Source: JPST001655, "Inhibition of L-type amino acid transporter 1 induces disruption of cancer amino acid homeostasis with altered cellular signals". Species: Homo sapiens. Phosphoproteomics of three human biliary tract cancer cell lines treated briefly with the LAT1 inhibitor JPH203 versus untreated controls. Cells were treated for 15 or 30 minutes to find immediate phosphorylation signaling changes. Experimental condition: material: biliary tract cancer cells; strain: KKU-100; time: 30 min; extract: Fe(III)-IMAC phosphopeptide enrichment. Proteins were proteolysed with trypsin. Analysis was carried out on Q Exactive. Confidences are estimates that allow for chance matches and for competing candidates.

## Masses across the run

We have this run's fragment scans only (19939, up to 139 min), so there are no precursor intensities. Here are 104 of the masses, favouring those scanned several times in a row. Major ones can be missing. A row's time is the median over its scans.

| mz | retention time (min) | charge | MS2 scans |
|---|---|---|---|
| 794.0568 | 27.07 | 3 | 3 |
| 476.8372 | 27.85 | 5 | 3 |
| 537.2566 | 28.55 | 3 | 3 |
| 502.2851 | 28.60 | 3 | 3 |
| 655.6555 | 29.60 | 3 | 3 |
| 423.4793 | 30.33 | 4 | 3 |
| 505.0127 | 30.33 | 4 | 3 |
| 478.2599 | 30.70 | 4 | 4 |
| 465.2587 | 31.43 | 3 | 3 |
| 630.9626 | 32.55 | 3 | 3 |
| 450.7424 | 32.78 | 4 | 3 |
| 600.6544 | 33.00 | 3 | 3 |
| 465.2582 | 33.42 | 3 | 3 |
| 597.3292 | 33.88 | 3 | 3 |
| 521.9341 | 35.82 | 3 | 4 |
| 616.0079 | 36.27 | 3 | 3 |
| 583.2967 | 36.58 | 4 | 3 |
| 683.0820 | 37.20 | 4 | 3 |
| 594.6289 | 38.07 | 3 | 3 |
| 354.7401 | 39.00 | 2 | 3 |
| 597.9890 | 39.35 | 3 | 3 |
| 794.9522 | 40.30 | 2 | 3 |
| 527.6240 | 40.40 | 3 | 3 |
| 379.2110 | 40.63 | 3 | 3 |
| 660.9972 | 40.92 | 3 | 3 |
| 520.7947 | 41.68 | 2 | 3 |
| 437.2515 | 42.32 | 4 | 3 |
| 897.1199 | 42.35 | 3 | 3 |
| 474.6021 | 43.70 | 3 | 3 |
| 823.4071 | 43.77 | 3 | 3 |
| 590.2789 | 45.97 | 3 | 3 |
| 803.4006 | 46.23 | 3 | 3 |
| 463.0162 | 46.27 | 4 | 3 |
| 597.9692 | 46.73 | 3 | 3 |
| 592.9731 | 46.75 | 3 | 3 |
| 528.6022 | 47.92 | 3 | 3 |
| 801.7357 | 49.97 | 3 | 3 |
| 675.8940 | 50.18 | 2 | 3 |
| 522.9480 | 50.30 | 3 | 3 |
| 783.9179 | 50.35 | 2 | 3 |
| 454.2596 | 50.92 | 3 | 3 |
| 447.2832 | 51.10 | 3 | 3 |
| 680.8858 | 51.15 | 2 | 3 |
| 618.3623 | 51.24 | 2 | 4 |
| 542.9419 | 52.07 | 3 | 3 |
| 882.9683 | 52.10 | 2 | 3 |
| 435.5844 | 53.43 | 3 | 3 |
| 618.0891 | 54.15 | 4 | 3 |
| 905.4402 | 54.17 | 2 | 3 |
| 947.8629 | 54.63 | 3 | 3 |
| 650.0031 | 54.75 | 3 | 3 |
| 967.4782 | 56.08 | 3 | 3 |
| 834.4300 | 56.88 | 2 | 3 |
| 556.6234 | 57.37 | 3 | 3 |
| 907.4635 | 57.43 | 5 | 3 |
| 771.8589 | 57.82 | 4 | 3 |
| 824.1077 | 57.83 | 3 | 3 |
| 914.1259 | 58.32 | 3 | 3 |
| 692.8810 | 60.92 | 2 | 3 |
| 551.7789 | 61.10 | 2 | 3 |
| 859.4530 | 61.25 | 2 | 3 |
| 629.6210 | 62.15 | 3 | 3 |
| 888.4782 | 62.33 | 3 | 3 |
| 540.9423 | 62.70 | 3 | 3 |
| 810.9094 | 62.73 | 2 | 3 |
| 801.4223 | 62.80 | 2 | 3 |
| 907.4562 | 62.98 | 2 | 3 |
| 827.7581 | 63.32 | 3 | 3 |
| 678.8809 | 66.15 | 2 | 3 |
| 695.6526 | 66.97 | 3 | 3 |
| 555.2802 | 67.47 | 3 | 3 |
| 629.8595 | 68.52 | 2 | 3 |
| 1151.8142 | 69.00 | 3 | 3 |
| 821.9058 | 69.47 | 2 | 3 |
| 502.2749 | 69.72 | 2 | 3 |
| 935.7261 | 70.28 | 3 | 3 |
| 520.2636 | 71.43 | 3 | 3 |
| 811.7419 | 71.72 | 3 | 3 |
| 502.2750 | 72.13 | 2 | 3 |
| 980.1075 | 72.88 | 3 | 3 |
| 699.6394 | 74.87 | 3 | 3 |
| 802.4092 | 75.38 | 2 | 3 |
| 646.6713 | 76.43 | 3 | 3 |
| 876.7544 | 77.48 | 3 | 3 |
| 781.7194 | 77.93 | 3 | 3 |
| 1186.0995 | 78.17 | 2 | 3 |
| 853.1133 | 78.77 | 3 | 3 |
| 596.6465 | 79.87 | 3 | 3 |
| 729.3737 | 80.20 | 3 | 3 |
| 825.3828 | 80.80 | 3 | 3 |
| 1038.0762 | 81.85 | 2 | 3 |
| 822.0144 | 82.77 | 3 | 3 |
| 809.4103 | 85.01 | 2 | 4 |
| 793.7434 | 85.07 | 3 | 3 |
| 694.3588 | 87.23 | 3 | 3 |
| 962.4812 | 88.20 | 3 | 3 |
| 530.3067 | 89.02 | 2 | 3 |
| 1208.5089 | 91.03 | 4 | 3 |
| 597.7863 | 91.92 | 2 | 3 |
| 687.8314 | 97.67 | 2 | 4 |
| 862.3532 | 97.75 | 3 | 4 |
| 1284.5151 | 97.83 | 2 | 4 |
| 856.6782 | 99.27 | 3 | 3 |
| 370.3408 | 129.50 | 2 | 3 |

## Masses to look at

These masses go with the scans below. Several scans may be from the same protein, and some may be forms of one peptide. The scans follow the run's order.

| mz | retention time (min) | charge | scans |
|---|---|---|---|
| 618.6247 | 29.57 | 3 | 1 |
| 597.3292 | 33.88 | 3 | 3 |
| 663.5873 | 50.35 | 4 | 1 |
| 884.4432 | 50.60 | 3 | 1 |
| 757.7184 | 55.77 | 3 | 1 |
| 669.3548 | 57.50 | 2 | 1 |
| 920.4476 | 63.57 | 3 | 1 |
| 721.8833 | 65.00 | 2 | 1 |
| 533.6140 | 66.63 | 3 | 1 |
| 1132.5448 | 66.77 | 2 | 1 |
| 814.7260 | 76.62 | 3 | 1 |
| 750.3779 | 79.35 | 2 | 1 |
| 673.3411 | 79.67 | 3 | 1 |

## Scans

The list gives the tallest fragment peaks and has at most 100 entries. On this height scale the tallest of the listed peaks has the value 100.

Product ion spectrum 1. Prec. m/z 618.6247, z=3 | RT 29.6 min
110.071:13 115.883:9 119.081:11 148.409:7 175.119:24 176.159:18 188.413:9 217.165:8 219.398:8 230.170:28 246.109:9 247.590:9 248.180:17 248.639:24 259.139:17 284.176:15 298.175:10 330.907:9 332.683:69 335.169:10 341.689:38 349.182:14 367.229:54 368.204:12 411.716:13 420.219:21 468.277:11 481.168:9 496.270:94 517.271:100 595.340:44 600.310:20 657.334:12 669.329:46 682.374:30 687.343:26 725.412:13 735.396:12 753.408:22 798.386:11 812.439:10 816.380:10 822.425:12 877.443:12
What each peak is: 175.119 -> y1 +R, 349.182 -> y3 +SS, 420.219 -> y4 +A, 517.271 -> y5 +P, 259.139 -> y5(2+), 367.229 -> b1 +(tmt)-H, 496.270 -> b2 +E, 248.639 -> b2(2+), 595.340 -> b3 +V, 298.175 -> b3(2+), 682.374 -> b4 +S, 341.689 -> b4(2+), 753.408 -> b5 +A, 600.310 -> y6-H3PO4, 687.343 -> y7-H3PO4, 332.683 -> b4-H2O(2+), 735.396 -> b5-H2O, 368.204 -> b5-H2O(2+), 822.425 -> b6-H2O, 411.716 -> b6-H2O(2+), 468.277 -> a2, 725.412 -> a5, 246.109 -> internal-SAS, 110.071 -> immonium H, 230.170 -> intact tag
Proposed peptides:
1. (tmt)-HEVSASTQST(ph)PASSR [more likely than not]
2. (tmt)-HEVSAS(ph)TQSTPASSR [less likely]
Too few site-determining ions to place the modification firmly.

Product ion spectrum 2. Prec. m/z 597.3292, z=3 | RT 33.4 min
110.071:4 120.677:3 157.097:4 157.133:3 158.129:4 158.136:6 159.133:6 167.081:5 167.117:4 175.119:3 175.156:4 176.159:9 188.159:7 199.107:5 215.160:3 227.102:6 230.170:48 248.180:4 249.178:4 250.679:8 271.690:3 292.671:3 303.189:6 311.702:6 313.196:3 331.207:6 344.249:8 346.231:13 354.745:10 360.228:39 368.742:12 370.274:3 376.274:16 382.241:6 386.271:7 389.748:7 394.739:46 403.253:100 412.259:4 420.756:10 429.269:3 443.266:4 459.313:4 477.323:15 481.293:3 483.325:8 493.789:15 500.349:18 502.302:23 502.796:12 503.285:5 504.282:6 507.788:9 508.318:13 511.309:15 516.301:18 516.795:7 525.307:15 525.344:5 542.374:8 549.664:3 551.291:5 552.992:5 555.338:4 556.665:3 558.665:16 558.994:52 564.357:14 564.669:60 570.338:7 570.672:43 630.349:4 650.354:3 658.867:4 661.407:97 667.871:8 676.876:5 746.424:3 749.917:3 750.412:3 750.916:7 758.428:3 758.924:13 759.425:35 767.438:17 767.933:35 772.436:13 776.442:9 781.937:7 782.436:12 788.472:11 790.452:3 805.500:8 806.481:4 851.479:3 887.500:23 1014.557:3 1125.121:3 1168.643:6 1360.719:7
What each peak is: 376.274 -> y1 +K(tmt), 477.323 -> y2 +T, 564.357 -> y3 +S, 661.407 -> y4 +P, 331.207 -> y4(2+), 790.452 -> y5 +E, 887.500 -> y6 +P, 386.271 -> b1 +(tmt)-R, 542.374 -> b2 +R, 271.690 -> b2(2+), 368.742 -> b4(2+) +PP, 459.313 -> y2-H2O, 772.436 -> y5-H2O, 525.344 -> b2-NH3, 311.702 -> b3-NH3(2+), 360.228 -> b4-NH3(2+), 805.500 -> b5-H3PO4, 403.253 -> b5-H3PO4(2+), 516.301 -> b7-H3PO4(2+), 658.867 -> b10-H3PO4(2+), 564.669 -> parent-H3PO4(3+), 230.170 -> intact tag
Proposed peptides:
1. (tmt)-RRPPS(ph)PEPSTK(tmt) [almost certain]

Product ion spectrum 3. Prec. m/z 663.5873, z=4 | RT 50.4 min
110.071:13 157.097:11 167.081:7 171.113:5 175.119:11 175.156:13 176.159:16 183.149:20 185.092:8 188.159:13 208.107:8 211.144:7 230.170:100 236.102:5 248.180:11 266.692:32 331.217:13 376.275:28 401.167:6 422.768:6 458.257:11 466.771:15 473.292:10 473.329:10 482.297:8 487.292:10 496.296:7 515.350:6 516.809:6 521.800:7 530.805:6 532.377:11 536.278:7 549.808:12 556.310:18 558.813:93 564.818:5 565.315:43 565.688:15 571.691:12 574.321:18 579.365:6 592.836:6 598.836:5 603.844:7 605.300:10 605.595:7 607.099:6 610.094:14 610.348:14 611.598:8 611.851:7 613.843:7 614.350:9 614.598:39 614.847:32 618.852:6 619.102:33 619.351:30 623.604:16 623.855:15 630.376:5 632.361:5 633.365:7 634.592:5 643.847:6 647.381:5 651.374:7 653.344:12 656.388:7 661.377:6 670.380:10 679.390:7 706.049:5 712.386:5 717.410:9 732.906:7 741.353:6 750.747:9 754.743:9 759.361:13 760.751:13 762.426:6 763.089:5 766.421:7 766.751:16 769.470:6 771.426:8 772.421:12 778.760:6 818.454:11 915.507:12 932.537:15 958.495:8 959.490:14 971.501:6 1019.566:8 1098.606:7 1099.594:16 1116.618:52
What each peak is: 376.275 -> y1 +K(tmt), 532.377 -> y2 +R, 266.692 -> y2(2+), 932.537 -> y6, 466.771 -> y6(2+), 1019.566 -> y7 +S, 1116.618 -> y8 +P, 558.813 -> y8(2+), 331.217 -> b1 +(tmt)-T, 536.278 -> b5(2+), 759.361 -> b16(3+), 515.350 -> y2-NH3, 630.376 -> y3-NH3, 717.410 -> y4-NH3, 818.454 -> y5-NH3, 915.507 -> y6-NH3, 458.257 -> y6-NH3(2+), 1098.606 -> y8-H2O, 1099.594 -> y8-NH3, 549.808 -> y8-H2O(2+), 422.768 -> b4-H3PO4(2+), 487.292 -> b5-H3PO4(2+), 530.805 -> b6-H3PO4(2+), 401.167 -> internal-PTSD, 230.170 -> intact tag
Proposed peptides:
1. (tmt)-TS(ph)SK(tmt)ESS(ph)PIPSPTSDRK(tmt) [about even]
2. (tmt)-TSS(ph)K(tmt)ESS(ph)PIPSPTSDRK(tmt) [less likely]
Too few site-determining ions to place the modification firmly.

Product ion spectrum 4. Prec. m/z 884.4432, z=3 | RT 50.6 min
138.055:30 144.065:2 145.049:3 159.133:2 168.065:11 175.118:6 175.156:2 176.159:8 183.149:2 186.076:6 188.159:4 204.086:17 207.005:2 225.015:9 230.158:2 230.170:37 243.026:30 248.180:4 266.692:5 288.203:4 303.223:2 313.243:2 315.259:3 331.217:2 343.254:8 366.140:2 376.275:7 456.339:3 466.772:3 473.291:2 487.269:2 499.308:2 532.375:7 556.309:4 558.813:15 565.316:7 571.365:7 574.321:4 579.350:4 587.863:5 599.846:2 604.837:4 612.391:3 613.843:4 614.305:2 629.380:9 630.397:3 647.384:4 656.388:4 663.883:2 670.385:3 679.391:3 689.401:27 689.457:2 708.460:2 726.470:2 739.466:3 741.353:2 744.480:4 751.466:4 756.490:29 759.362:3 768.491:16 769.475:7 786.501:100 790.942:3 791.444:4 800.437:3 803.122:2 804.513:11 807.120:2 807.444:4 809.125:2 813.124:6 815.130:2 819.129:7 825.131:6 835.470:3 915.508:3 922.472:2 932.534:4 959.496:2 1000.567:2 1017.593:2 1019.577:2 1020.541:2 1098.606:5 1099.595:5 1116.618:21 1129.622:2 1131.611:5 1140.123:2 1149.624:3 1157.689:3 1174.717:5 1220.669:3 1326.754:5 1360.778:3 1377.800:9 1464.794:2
What each peak is: 376.275 -> y1 +K(tmt), 532.375 -> y2 +R, 266.692 -> y2(2+), 932.534 -> y6, 466.772 -> y6(2+), 1116.618 -> y8 +PS, 558.813 -> y8(2+), 1326.754 -> y10 +PI, 663.883 -> y10(2+), 331.217 -> b1 +(tmt)-T, 915.508 -> y6-NH3, 1098.606 -> y8-H2O, 1099.595 -> y8-NH3, 487.269 -> b3-H3PO4, 614.305 -> b7-H3PO4(2+), 303.223 -> a1, 230.170 -> intact tag
Proposed peptides:
1. (tmt)-TS(ph)SK(tmt)ESS(ph)PIPSPTSDRK(tmt) [less likely]
2. (tmt)-TSS(ph)K(tmt)ESS(ph)PIPSPTSDRK(tmt) [less likely]
3. (tmt)-TS(ph)SK(tmt)ES(ph)SPIPSPTSDRK(tmt) [less likely]
4. (tmt)-TSSK(tmt)ES(ph)S(ph)PIPSPTSDRK(tmt) [less likely]
Too few site-determining ions to place the modification firmly.

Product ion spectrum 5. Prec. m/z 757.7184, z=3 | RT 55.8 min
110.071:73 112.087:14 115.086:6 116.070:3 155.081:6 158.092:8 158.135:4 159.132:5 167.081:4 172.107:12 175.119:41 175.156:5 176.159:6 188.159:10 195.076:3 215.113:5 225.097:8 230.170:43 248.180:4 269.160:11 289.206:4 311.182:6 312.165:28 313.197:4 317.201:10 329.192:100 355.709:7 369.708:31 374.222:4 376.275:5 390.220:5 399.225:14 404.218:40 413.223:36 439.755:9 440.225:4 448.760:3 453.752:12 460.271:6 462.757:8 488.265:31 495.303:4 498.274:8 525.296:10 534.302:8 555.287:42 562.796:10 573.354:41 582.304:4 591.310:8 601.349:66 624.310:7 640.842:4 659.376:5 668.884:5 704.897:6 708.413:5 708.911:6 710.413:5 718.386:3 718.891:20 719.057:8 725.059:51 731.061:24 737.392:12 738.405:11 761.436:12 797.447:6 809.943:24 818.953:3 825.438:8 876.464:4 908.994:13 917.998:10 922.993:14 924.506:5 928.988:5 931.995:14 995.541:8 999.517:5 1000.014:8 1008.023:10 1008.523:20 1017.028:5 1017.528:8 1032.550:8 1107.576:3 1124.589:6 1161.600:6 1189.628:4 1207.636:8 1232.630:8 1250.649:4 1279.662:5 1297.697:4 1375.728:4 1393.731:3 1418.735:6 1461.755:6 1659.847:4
What each peak is: 175.119 -> y1 +R, 329.192 -> y3 +PG, 555.287 -> y5 +PE, 317.201 -> b1 +(tmt)-S, 374.222 -> b2 +G, 488.265 -> b4 +GG, 601.349 -> b5 +L, 738.405 -> b6 +H, 369.708 -> b6(2+), 825.438 -> b7 +S, 413.223 -> b7(2+), 924.506 -> b8 +V, 462.757 -> b8(2+), 995.541 -> b9 +A, 498.274 -> b9(2+), 1124.589 -> b10 +E, 562.796 -> b10(2+), 591.310 -> b11(2+) +G, 640.842 -> b12(2+) +V, 718.891 -> b13(2+) +R, 158.092 -> y1-NH3, 215.113 -> y2-NH3, 311.182 -> y3-H2O, 312.165 -> y3-NH3, 440.225 -> y4-H2O, 624.310 -> y6-H3PO4, 737.392 -> y7-H3PO4, 525.296 -> y10-H3PO4(2+), 718.386 -> y14-H3PO4(2+), 928.988 -> y19-H3PO4(2+), 404.218 -> b7-H2O(2+), 453.752 -> b8-H2O(2+), 582.304 -> b11-H2O(2+), 809.943 -> b15-H3PO4(2+), 922.993 -> b17-H3PO4(2+), 289.206 -> a1, 460.271 -> a4, 573.354 -> a5, 710.413 -> a6, 797.447 -> a7, 725.059 -> parent-H3PO4(3+), 155.081 -> internal-PG, 225.097 -> internal-HS, 313.197 -> internal-GVR, 110.071 -> immonium H, 112.087 -> immonium R-NH3, 230.170 -> intact tag
Proposed peptides:
1. (tmt)-SGGGLHSVAEGVRLS(ph)PEPGR [almost certain]

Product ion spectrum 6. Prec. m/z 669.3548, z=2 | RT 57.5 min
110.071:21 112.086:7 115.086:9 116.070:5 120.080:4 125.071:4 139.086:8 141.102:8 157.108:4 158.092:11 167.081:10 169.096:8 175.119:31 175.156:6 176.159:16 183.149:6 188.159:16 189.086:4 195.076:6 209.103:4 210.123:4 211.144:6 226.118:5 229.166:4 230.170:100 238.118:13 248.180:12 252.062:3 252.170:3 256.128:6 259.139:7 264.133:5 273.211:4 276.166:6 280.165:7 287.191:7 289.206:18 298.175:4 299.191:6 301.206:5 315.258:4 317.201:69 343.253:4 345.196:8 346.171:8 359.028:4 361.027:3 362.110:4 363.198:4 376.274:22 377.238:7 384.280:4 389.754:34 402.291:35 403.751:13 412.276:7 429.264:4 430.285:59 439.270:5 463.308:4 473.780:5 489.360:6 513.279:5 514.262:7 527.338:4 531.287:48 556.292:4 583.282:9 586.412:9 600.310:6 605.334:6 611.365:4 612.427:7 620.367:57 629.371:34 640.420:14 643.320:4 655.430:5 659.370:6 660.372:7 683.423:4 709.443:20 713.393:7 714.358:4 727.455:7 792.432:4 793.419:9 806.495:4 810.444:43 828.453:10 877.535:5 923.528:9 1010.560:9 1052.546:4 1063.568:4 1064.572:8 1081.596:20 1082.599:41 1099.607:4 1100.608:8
What each peak is: 175.119 -> y1 +R, 276.166 -> y2 +T, 363.198 -> y3 +S, 531.287 -> y5 +PA, 317.201 -> b1 +(tmt)-S, 430.285 -> b2 +L, 527.338 -> b3 +P, 640.420 -> b4 +L, 157.108 -> y1-H2O, 158.092 -> y1-NH3, 259.139 -> y2-NH3, 346.171 -> y3-NH3, 513.279 -> y5-H2O, 514.262 -> y5-NH3, 600.310 -> y6-H3PO4, 713.393 -> y7-H3PO4, 810.444 -> y8-H3PO4, 923.528 -> y9-H3PO4, 412.276 -> b2-H2O, 709.443 -> b5-H3PO4, 806.495 -> b6-H3PO4, 877.535 -> b7-H3PO4, 289.206 -> a1, 402.291 -> a2, 612.427 -> a4, 620.367 -> parent-H3PO4(2+), 141.102 -> internal-PA-CO, 169.096 -> internal-PA, 183.149 -> internal-LP-CO, 189.086 -> internal-ST, 211.144 -> internal-LP, 238.118 -> internal-PAS-H2O, 256.128 -> internal-PAS, 112.086 -> immonium R-NH3, 230.170 -> intact tag
Proposed peptides:
1. (tmt)-SLPLS(ph)PASTR [almost certain]

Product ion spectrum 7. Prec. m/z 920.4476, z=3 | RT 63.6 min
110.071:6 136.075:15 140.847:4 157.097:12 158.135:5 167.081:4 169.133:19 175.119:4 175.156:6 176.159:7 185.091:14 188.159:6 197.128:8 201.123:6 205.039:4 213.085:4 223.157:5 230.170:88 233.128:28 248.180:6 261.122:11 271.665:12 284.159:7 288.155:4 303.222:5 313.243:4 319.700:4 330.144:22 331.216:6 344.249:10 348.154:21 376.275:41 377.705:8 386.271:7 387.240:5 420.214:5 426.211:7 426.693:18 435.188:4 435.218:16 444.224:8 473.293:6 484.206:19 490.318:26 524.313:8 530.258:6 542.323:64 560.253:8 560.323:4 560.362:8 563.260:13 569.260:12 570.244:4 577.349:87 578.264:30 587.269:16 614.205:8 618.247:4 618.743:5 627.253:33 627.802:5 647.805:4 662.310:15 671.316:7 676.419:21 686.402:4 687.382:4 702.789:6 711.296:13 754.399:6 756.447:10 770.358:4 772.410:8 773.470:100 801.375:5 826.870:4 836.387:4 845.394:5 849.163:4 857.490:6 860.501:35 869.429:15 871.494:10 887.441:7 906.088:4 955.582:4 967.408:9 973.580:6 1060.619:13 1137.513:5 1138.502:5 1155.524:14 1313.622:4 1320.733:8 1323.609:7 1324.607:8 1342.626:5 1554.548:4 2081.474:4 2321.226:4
What each peak is: 376.275 -> y1 +K(tmt), 490.318 -> y2 +N, 577.349 -> y3 +S, 676.419 -> y4 +V, 773.470 -> y5 +P, 387.240 -> y5(2+), 860.501 -> y6 +S, 973.580 -> y7 +L, 1060.619 -> y8 +S, 1320.733 -> y10 +PY, 386.271 -> b1 +(tmt)-R, 426.693 -> b5(2+), 967.408 -> b6 +D, 484.206 -> b6(2+), 627.253 -> b9(2+) +GND, 473.293 -> y2-NH3, 560.323 -> y3-NH3, 756.447 -> y5-NH3, 955.582 -> y7-H2O, 542.323 -> b3-H3PO4, 271.665 -> b3-H3PO4(2+), 754.399 -> b5-H3PO4, 377.705 -> b5-H3PO4(2+), 869.429 -> b6-H3PO4, 435.218 -> b6-H3PO4(2+), 1155.524 -> b9-H3PO4, 578.264 -> b9-H3PO4(2+), 618.247 -> b9-H2O(2+), 618.743 -> b9-NH3(2+), 627.802 -> b10-H3PO4(2+), 671.316 -> b11-H3PO4(2+), 711.296 -> b11-H2O(2+), 801.375 -> b13-H3PO4(2+), 157.097 -> internal-SP-CO, 167.081 -> internal-SP-H2O, 169.133 -> internal-PV-CO, 185.091 -> internal-SP, 197.128 -> internal-PV, 201.123 -> internal-SL, 213.085 -> internal-PD, 233.128 -> internal-PY-CO, 261.122 -> internal-PY, 284.159 -> internal-VSP, 288.155 -> internal-SLS, 330.144 -> internal-SPY-H2O, 348.154 -> internal-SPY, 435.188 -> internal-SPYS, 614.205 -> internal-PDDGND, 136.075 -> immonium Y, 230.170 -> intact tag
Proposed peptides:
1. (tmt)-RSS(ph)PDDGNDVSPYSLSPVSNK(tmt) [highly likely]
2. (tmt)-RS(ph)SPDDGNDVSPYSLSPVSNK(tmt) [less likely]
Too few site-determining ions to place the modification firmly.

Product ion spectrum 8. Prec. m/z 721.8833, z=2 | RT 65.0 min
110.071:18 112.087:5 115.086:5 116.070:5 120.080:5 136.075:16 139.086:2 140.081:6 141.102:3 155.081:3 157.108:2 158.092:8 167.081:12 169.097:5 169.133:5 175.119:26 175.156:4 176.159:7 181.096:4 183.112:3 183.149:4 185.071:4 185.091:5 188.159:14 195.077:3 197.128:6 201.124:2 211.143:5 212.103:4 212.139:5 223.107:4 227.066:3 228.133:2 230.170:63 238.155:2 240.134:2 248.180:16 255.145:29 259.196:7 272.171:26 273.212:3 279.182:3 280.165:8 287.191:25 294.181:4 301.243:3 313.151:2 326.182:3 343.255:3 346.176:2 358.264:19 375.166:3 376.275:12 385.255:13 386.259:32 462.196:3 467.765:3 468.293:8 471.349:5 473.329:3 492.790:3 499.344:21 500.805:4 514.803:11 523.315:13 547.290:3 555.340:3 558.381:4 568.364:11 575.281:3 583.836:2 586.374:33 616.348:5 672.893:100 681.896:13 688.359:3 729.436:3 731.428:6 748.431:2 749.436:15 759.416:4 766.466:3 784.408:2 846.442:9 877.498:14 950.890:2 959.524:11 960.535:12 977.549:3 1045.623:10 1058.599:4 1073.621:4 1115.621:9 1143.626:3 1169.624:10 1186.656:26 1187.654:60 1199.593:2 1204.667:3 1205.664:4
What each peak is: 175.119 -> y1 +R, 272.171 -> y2 +P, 385.255 -> y3 +L, 287.191 -> b1 +(tmt)-G, 386.259 -> b2 +V, 499.344 -> b3 +I, 586.374 -> b4 +S, 749.436 -> b5 +Y, 877.498 -> b6 +Q, 157.108 -> y1-H2O, 158.092 -> y1-NH3, 255.145 -> y2-NH3, 468.293 -> y4-H3PO4, 759.416 -> y6-H3PO4, 846.442 -> y7-H3PO4, 959.524 -> y8-H3PO4, 1058.599 -> y9-H3PO4, 568.364 -> b4-H2O, 731.428 -> b5-H2O, 960.535 -> b7-H3PO4, 1073.621 -> b8-H3PO4, 259.196 -> a1, 358.264 -> a2, 471.349 -> a3, 558.381 -> a4, 672.893 -> parent-H3PO4(2+), 183.112 -> internal-IS-H2O, 183.149 -> internal-LP-CO, 201.124 -> internal-IS, 211.143 -> internal-LP, 112.087 -> immonium R-NH3, 136.075 -> immonium Y, 230.170 -> intact tag
Proposed peptides:
1. (tmt)-GVISYQT(ph)LPR [almost certain]

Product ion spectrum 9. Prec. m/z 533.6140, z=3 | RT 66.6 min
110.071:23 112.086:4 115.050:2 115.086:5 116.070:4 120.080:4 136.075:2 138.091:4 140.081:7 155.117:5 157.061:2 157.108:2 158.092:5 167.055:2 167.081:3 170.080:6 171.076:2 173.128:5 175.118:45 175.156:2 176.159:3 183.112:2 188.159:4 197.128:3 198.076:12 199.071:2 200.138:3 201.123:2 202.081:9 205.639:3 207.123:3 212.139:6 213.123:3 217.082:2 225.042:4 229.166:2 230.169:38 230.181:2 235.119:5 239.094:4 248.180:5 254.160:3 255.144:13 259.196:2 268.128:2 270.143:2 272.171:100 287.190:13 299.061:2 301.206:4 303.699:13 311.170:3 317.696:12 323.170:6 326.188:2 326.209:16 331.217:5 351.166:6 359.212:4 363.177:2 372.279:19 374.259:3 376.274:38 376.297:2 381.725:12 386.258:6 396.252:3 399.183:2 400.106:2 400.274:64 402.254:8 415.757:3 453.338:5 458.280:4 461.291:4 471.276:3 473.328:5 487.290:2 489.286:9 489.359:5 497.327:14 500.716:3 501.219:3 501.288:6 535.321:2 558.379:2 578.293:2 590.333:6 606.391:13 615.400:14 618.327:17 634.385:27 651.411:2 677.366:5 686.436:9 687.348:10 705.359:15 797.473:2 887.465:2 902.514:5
What each peak is: 175.118 -> y1 +R, 272.171 -> y2 +P, 287.190 -> b1 +(tmt)-G, 400.274 -> b2 +L, 497.327 -> b3 +P, 634.385 -> b4 +H, 317.696 -> b4(2+), 381.725 -> b5(2+) +Q, 157.108 -> y1-H2O, 158.092 -> y1-NH3, 254.160 -> y2-H2O, 255.144 -> y2-NH3, 501.288 -> b8-H3PO4(2+), 259.196 -> a1, 372.279 -> a2, 606.391 -> a4, 207.123 -> internal-PH-CO, 235.119 -> internal-PH, 363.177 -> internal-PHQ, 110.071 -> immonium H, 112.086 -> immonium R-NH3, 230.169 -> intact tag
Proposed peptides:
1. (tmt)-GLPHQLS(ph)GLDPR [almost certain]

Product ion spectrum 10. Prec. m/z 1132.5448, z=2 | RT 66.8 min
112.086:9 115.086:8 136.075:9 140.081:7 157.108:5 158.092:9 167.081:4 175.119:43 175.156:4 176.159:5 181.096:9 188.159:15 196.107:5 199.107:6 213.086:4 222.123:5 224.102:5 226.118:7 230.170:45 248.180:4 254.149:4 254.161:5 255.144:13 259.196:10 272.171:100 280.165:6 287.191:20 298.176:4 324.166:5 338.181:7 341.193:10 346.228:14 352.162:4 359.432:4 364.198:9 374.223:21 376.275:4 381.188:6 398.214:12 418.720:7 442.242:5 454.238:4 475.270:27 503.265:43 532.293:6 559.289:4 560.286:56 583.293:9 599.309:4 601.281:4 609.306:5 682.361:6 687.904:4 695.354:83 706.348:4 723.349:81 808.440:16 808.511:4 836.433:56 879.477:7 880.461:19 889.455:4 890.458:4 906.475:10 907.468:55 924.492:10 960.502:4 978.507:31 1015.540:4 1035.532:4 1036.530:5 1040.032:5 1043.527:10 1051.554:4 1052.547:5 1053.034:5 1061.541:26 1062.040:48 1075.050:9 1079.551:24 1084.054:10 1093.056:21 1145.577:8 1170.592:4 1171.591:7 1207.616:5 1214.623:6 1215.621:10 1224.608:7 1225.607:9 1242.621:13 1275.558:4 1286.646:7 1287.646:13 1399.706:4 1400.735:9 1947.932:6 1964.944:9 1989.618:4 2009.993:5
What each peak is: 175.119 -> y1 +R, 272.171 -> y2 +P, 287.191 -> b1 +(tmt)-G, 374.223 -> b2 +S, 503.265 -> b3 +E, 560.286 -> b4 +G, 723.349 -> b5 +Y, 836.433 -> b6 +L, 907.468 -> b7 +A, 978.507 -> b8 +A, 1079.551 -> b9 +T, 1242.621 -> b10 +Y, 157.108 -> y1-H2O, 158.092 -> y1-NH3, 254.161 -> y2-H2O, 255.144 -> y2-NH3, 341.193 -> y3-H3PO4, 442.242 -> y4-H3PO4, 924.492 -> y9-H3PO4, 889.455 -> b7-H2O, 960.502 -> b8-H2O, 1061.541 -> b9-H2O, 1224.608 -> b10-H2O, 259.196 -> a1, 346.228 -> a2, 475.270 -> a3, 532.293 -> a4, 695.354 -> a5, 808.440 -> a6, 879.477 -> a7, 1051.554 -> a9, 1214.623 -> a10, 181.096 -> internal-PT-H2O, 199.107 -> internal-PT, 280.165 -> internal-PTV-H2O, 298.176 -> internal-PTV, 112.086 -> immonium R-NH3, 136.075 -> immonium Y, 230.170 -> intact tag, 890.458 -> b7-H2O iso1, 1225.607 -> b10-H2O iso1
Proposed peptides:
1. (tmt)-GSEGYLAATYPTVGQTS(ph)PR [almost certain]

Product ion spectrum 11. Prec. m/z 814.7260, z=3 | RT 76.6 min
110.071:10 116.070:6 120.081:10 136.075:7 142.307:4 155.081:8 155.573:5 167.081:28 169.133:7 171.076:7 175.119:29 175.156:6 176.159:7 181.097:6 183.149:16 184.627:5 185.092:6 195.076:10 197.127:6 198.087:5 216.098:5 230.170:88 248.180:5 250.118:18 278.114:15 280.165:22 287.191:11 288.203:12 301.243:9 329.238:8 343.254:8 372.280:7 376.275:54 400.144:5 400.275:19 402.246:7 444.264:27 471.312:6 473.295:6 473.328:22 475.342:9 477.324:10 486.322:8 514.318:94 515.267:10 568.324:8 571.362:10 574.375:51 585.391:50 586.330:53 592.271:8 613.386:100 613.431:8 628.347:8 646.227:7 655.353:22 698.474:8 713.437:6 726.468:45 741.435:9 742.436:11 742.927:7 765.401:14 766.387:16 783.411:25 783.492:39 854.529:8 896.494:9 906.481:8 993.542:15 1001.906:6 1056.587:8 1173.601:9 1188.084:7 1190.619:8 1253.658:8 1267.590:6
What each peak is: 175.119 -> y1 +R, 288.203 -> y2 +L, 402.246 -> y3 +N, 586.330 -> y5 +PS, 287.191 -> b1 +(tmt)-G, 400.275 -> b2 +L, 514.318 -> b3 +N, 613.386 -> b4 +V, 726.468 -> b5 +I, 783.492 -> b6 +G, 854.529 -> b7 +A, 1056.587 -> b9 +SD, 568.324 -> y5-H2O, 655.353 -> y6-H3PO4, 783.411 -> y7-H3PO4, 896.494 -> y8-H3PO4, 993.542 -> y9-H3PO4, 1253.658 -> b11-H3PO4, 372.280 -> a2, 486.322 -> a3, 585.391 -> a4, 698.474 -> a5, 167.081 -> internal-PS-H2O, 185.092 -> internal-PS, 198.087 -> internal-GAS-H2O, 216.098 -> internal-GAS, 230.170 -> intact tag
Proposed peptides:
1. (tmt)-GLNVIGASDQS(ph)PLQS(ph)PSNLR [highly likely]

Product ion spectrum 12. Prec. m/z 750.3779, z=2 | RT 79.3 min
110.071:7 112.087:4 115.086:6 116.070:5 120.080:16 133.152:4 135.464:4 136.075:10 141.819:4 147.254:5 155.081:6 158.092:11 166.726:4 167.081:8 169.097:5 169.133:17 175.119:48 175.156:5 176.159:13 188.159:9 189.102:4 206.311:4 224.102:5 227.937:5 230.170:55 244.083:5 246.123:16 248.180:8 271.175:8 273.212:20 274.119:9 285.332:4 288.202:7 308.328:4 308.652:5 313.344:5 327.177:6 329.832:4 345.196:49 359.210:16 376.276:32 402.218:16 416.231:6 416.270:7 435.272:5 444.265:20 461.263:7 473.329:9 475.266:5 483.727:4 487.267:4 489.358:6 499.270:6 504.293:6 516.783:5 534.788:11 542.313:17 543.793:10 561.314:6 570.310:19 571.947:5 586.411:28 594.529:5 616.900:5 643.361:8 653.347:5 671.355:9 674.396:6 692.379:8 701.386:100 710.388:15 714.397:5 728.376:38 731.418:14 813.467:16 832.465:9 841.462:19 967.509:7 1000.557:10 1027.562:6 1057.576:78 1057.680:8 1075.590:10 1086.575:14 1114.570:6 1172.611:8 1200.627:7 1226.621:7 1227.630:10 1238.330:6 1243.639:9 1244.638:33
What each peak is: 175.119 -> y1 +R, 288.202 -> y2 +L, 435.272 -> y3 +F, 345.196 -> b1 +(tmt)-D, 402.218 -> b2 +G, 499.270 -> b3 +P, 570.310 -> b4 +A, 671.355 -> b5 +T, 728.376 -> b6 +G, 841.462 -> b7 +L, 158.092 -> y1-NH3, 271.175 -> y2-NH3, 504.293 -> y4-H3PO4, 561.314 -> y5-H3PO4, 674.396 -> y6-H3PO4, 731.418 -> y7-H3PO4, 832.465 -> y8-H3PO4, 1000.557 -> y10-H3PO4, 1057.576 -> y11-H3PO4, 653.347 -> b5-H2O, 967.509 -> b9-H3PO4, 1114.570 -> b10-H3PO4, 542.313 -> a4, 643.361 -> a5, 813.467 -> a7, 701.386 -> parent-H3PO4(2+), 155.081 -> internal-GP, 169.097 -> internal-PA, 112.087 -> immonium R-NH3, 120.080 -> immonium F, 230.170 -> intact tag
Proposed peptides:
1. (tmt)-DGPATGLGS(ph)FLR [almost certain]

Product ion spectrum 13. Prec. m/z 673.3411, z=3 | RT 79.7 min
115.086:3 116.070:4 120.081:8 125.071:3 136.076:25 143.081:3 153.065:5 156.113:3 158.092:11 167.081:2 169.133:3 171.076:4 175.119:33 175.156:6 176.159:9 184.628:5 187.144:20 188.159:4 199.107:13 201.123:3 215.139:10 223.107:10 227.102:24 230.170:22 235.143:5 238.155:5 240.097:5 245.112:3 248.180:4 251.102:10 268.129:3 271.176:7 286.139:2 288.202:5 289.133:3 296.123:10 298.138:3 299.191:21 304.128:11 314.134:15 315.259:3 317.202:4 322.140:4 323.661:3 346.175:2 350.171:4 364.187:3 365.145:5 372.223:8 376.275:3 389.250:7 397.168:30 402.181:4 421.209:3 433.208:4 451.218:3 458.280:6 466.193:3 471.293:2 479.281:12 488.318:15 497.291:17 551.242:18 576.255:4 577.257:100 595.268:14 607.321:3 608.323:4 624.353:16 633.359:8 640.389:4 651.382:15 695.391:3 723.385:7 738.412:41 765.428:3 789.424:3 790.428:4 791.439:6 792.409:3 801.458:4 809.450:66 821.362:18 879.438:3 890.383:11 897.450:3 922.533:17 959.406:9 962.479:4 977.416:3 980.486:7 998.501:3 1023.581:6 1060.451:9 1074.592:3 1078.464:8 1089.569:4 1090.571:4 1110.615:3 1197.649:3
What each peak is: 175.119 -> y1 +R, 288.202 -> y2 +L, 389.250 -> y3 +T, 488.318 -> y4 +V, 651.382 -> y5 +Y, 738.412 -> y6 +S, 809.450 -> y7 +A, 922.533 -> y8 +I, 1023.581 -> y9 +T, 1110.615 -> y10 +S, 1197.649 -> y11 +S, 397.168 -> b1 +(tmt)-S(ph), 595.268 -> b3 +PT, 821.362 -> b5 +PE, 158.092 -> y1-NH3, 271.176 -> y2-NH3, 372.223 -> y3-NH3, 471.293 -> y4-NH3, 791.439 -> y7-H2O, 497.291 -> b3-H3PO4, 577.257 -> b3-H2O, 723.385 -> b5-H3PO4, 890.383 -> b6-H2O, 897.450 -> b7-H3PO4, 977.416 -> b7-H2O, 998.501 -> b8-H3PO4, 1078.464 -> b8-H2O, 187.144 -> internal-TI-CO, 199.107 -> internal-PT, 201.123 -> internal-VT, 215.139 -> internal-TI, 223.107 -> internal-SY-CO, 227.102 -> internal-PE, 251.102 -> internal-SY, 296.123 -> internal-PES-H2O, 304.128 -> internal-ASY-H2O, 314.134 -> internal-PES, 322.140 -> internal-ASY, 346.175 -> internal-YVT-H2O, 350.171 -> internal-SYV, 364.187 -> internal-YVT, 421.209 -> internal-ASYV, 451.218 -> internal-SYVT, 136.076 -> immonium Y, 230.170 -> intact tag
Proposed peptides:
1. (tmt)-S(ph)PTPESSTIASYVTLR [almost certain]

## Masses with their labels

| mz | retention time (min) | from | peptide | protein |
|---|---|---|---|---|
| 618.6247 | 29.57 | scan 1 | (tmt)-HEVSASTQST(ph)PASSR (site uncertain) | SPTBN1 |
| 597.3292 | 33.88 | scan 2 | (tmt)-RRPPS(ph)PEPSTK(tmt) | SPTBN1 |
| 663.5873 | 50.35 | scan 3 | (tmt)-TS(ph)SK(tmt)ESS(ph)PIPSPTSDRK(tmt) (site uncertain) | SPTBN1 |
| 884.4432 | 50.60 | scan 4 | (tmt)-TS(ph)SK(tmt)ESS(ph)PIPSPTSDRK(tmt) (only a guess) | SPTBN1, if the peptide is right |
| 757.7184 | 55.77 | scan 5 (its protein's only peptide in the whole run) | (tmt)-SGGGLHSVAEGVRLS(ph)PEPGR | ZNHIT6 (rests on one peptide) |
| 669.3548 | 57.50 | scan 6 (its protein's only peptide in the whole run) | (tmt)-SLPLS(ph)PASTR | NFKB1 (rests on one peptide) |
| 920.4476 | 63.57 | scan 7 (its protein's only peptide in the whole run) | (tmt)-RSS(ph)PDDGNDVSPYSLSPVSNK(tmt) (site uncertain) | FZR1 (rests on one peptide) |
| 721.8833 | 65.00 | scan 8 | (tmt)-GVISYQT(ph)LPR | PLEKHA5 |
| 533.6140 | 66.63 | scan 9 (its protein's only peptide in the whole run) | (tmt)-GLPHQLS(ph)GLDPR | TFAP2A (rests on one peptide) |
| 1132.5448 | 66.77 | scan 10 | (tmt)-GSEGYLAATYPTVGQTS(ph)PR | NF1 |
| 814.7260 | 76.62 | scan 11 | (tmt)-GLNVIGASDQS(ph)PLQS(ph)PSNLR | PLEKHA5 |
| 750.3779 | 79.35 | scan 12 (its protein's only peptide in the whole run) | (tmt)-DGPATGLGS(ph)FLR | POLE (rests on one peptide) |
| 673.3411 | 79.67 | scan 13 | (tmt)-S(ph)PTPESSTIASYVTLR | PLEKHA5 |

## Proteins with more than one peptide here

- Scans 1, 2 and 3: 3 peptides of Spectrin beta chain, non-erythrocytic 1 (SPTBN1, Q01082). These scans cover residues 2098-2108, 2159-2175 and 2311-2325 of its 2364 residues. Scan 4 may belong here too.
- Scans 8, 11 and 13: 3 peptides of Pleckstrin homology domain-containing family A member 5 (PLEKHA5, Q9HAU0). These scans cover residues 432-441, 855-870 and 923-942 of its 1116 residues.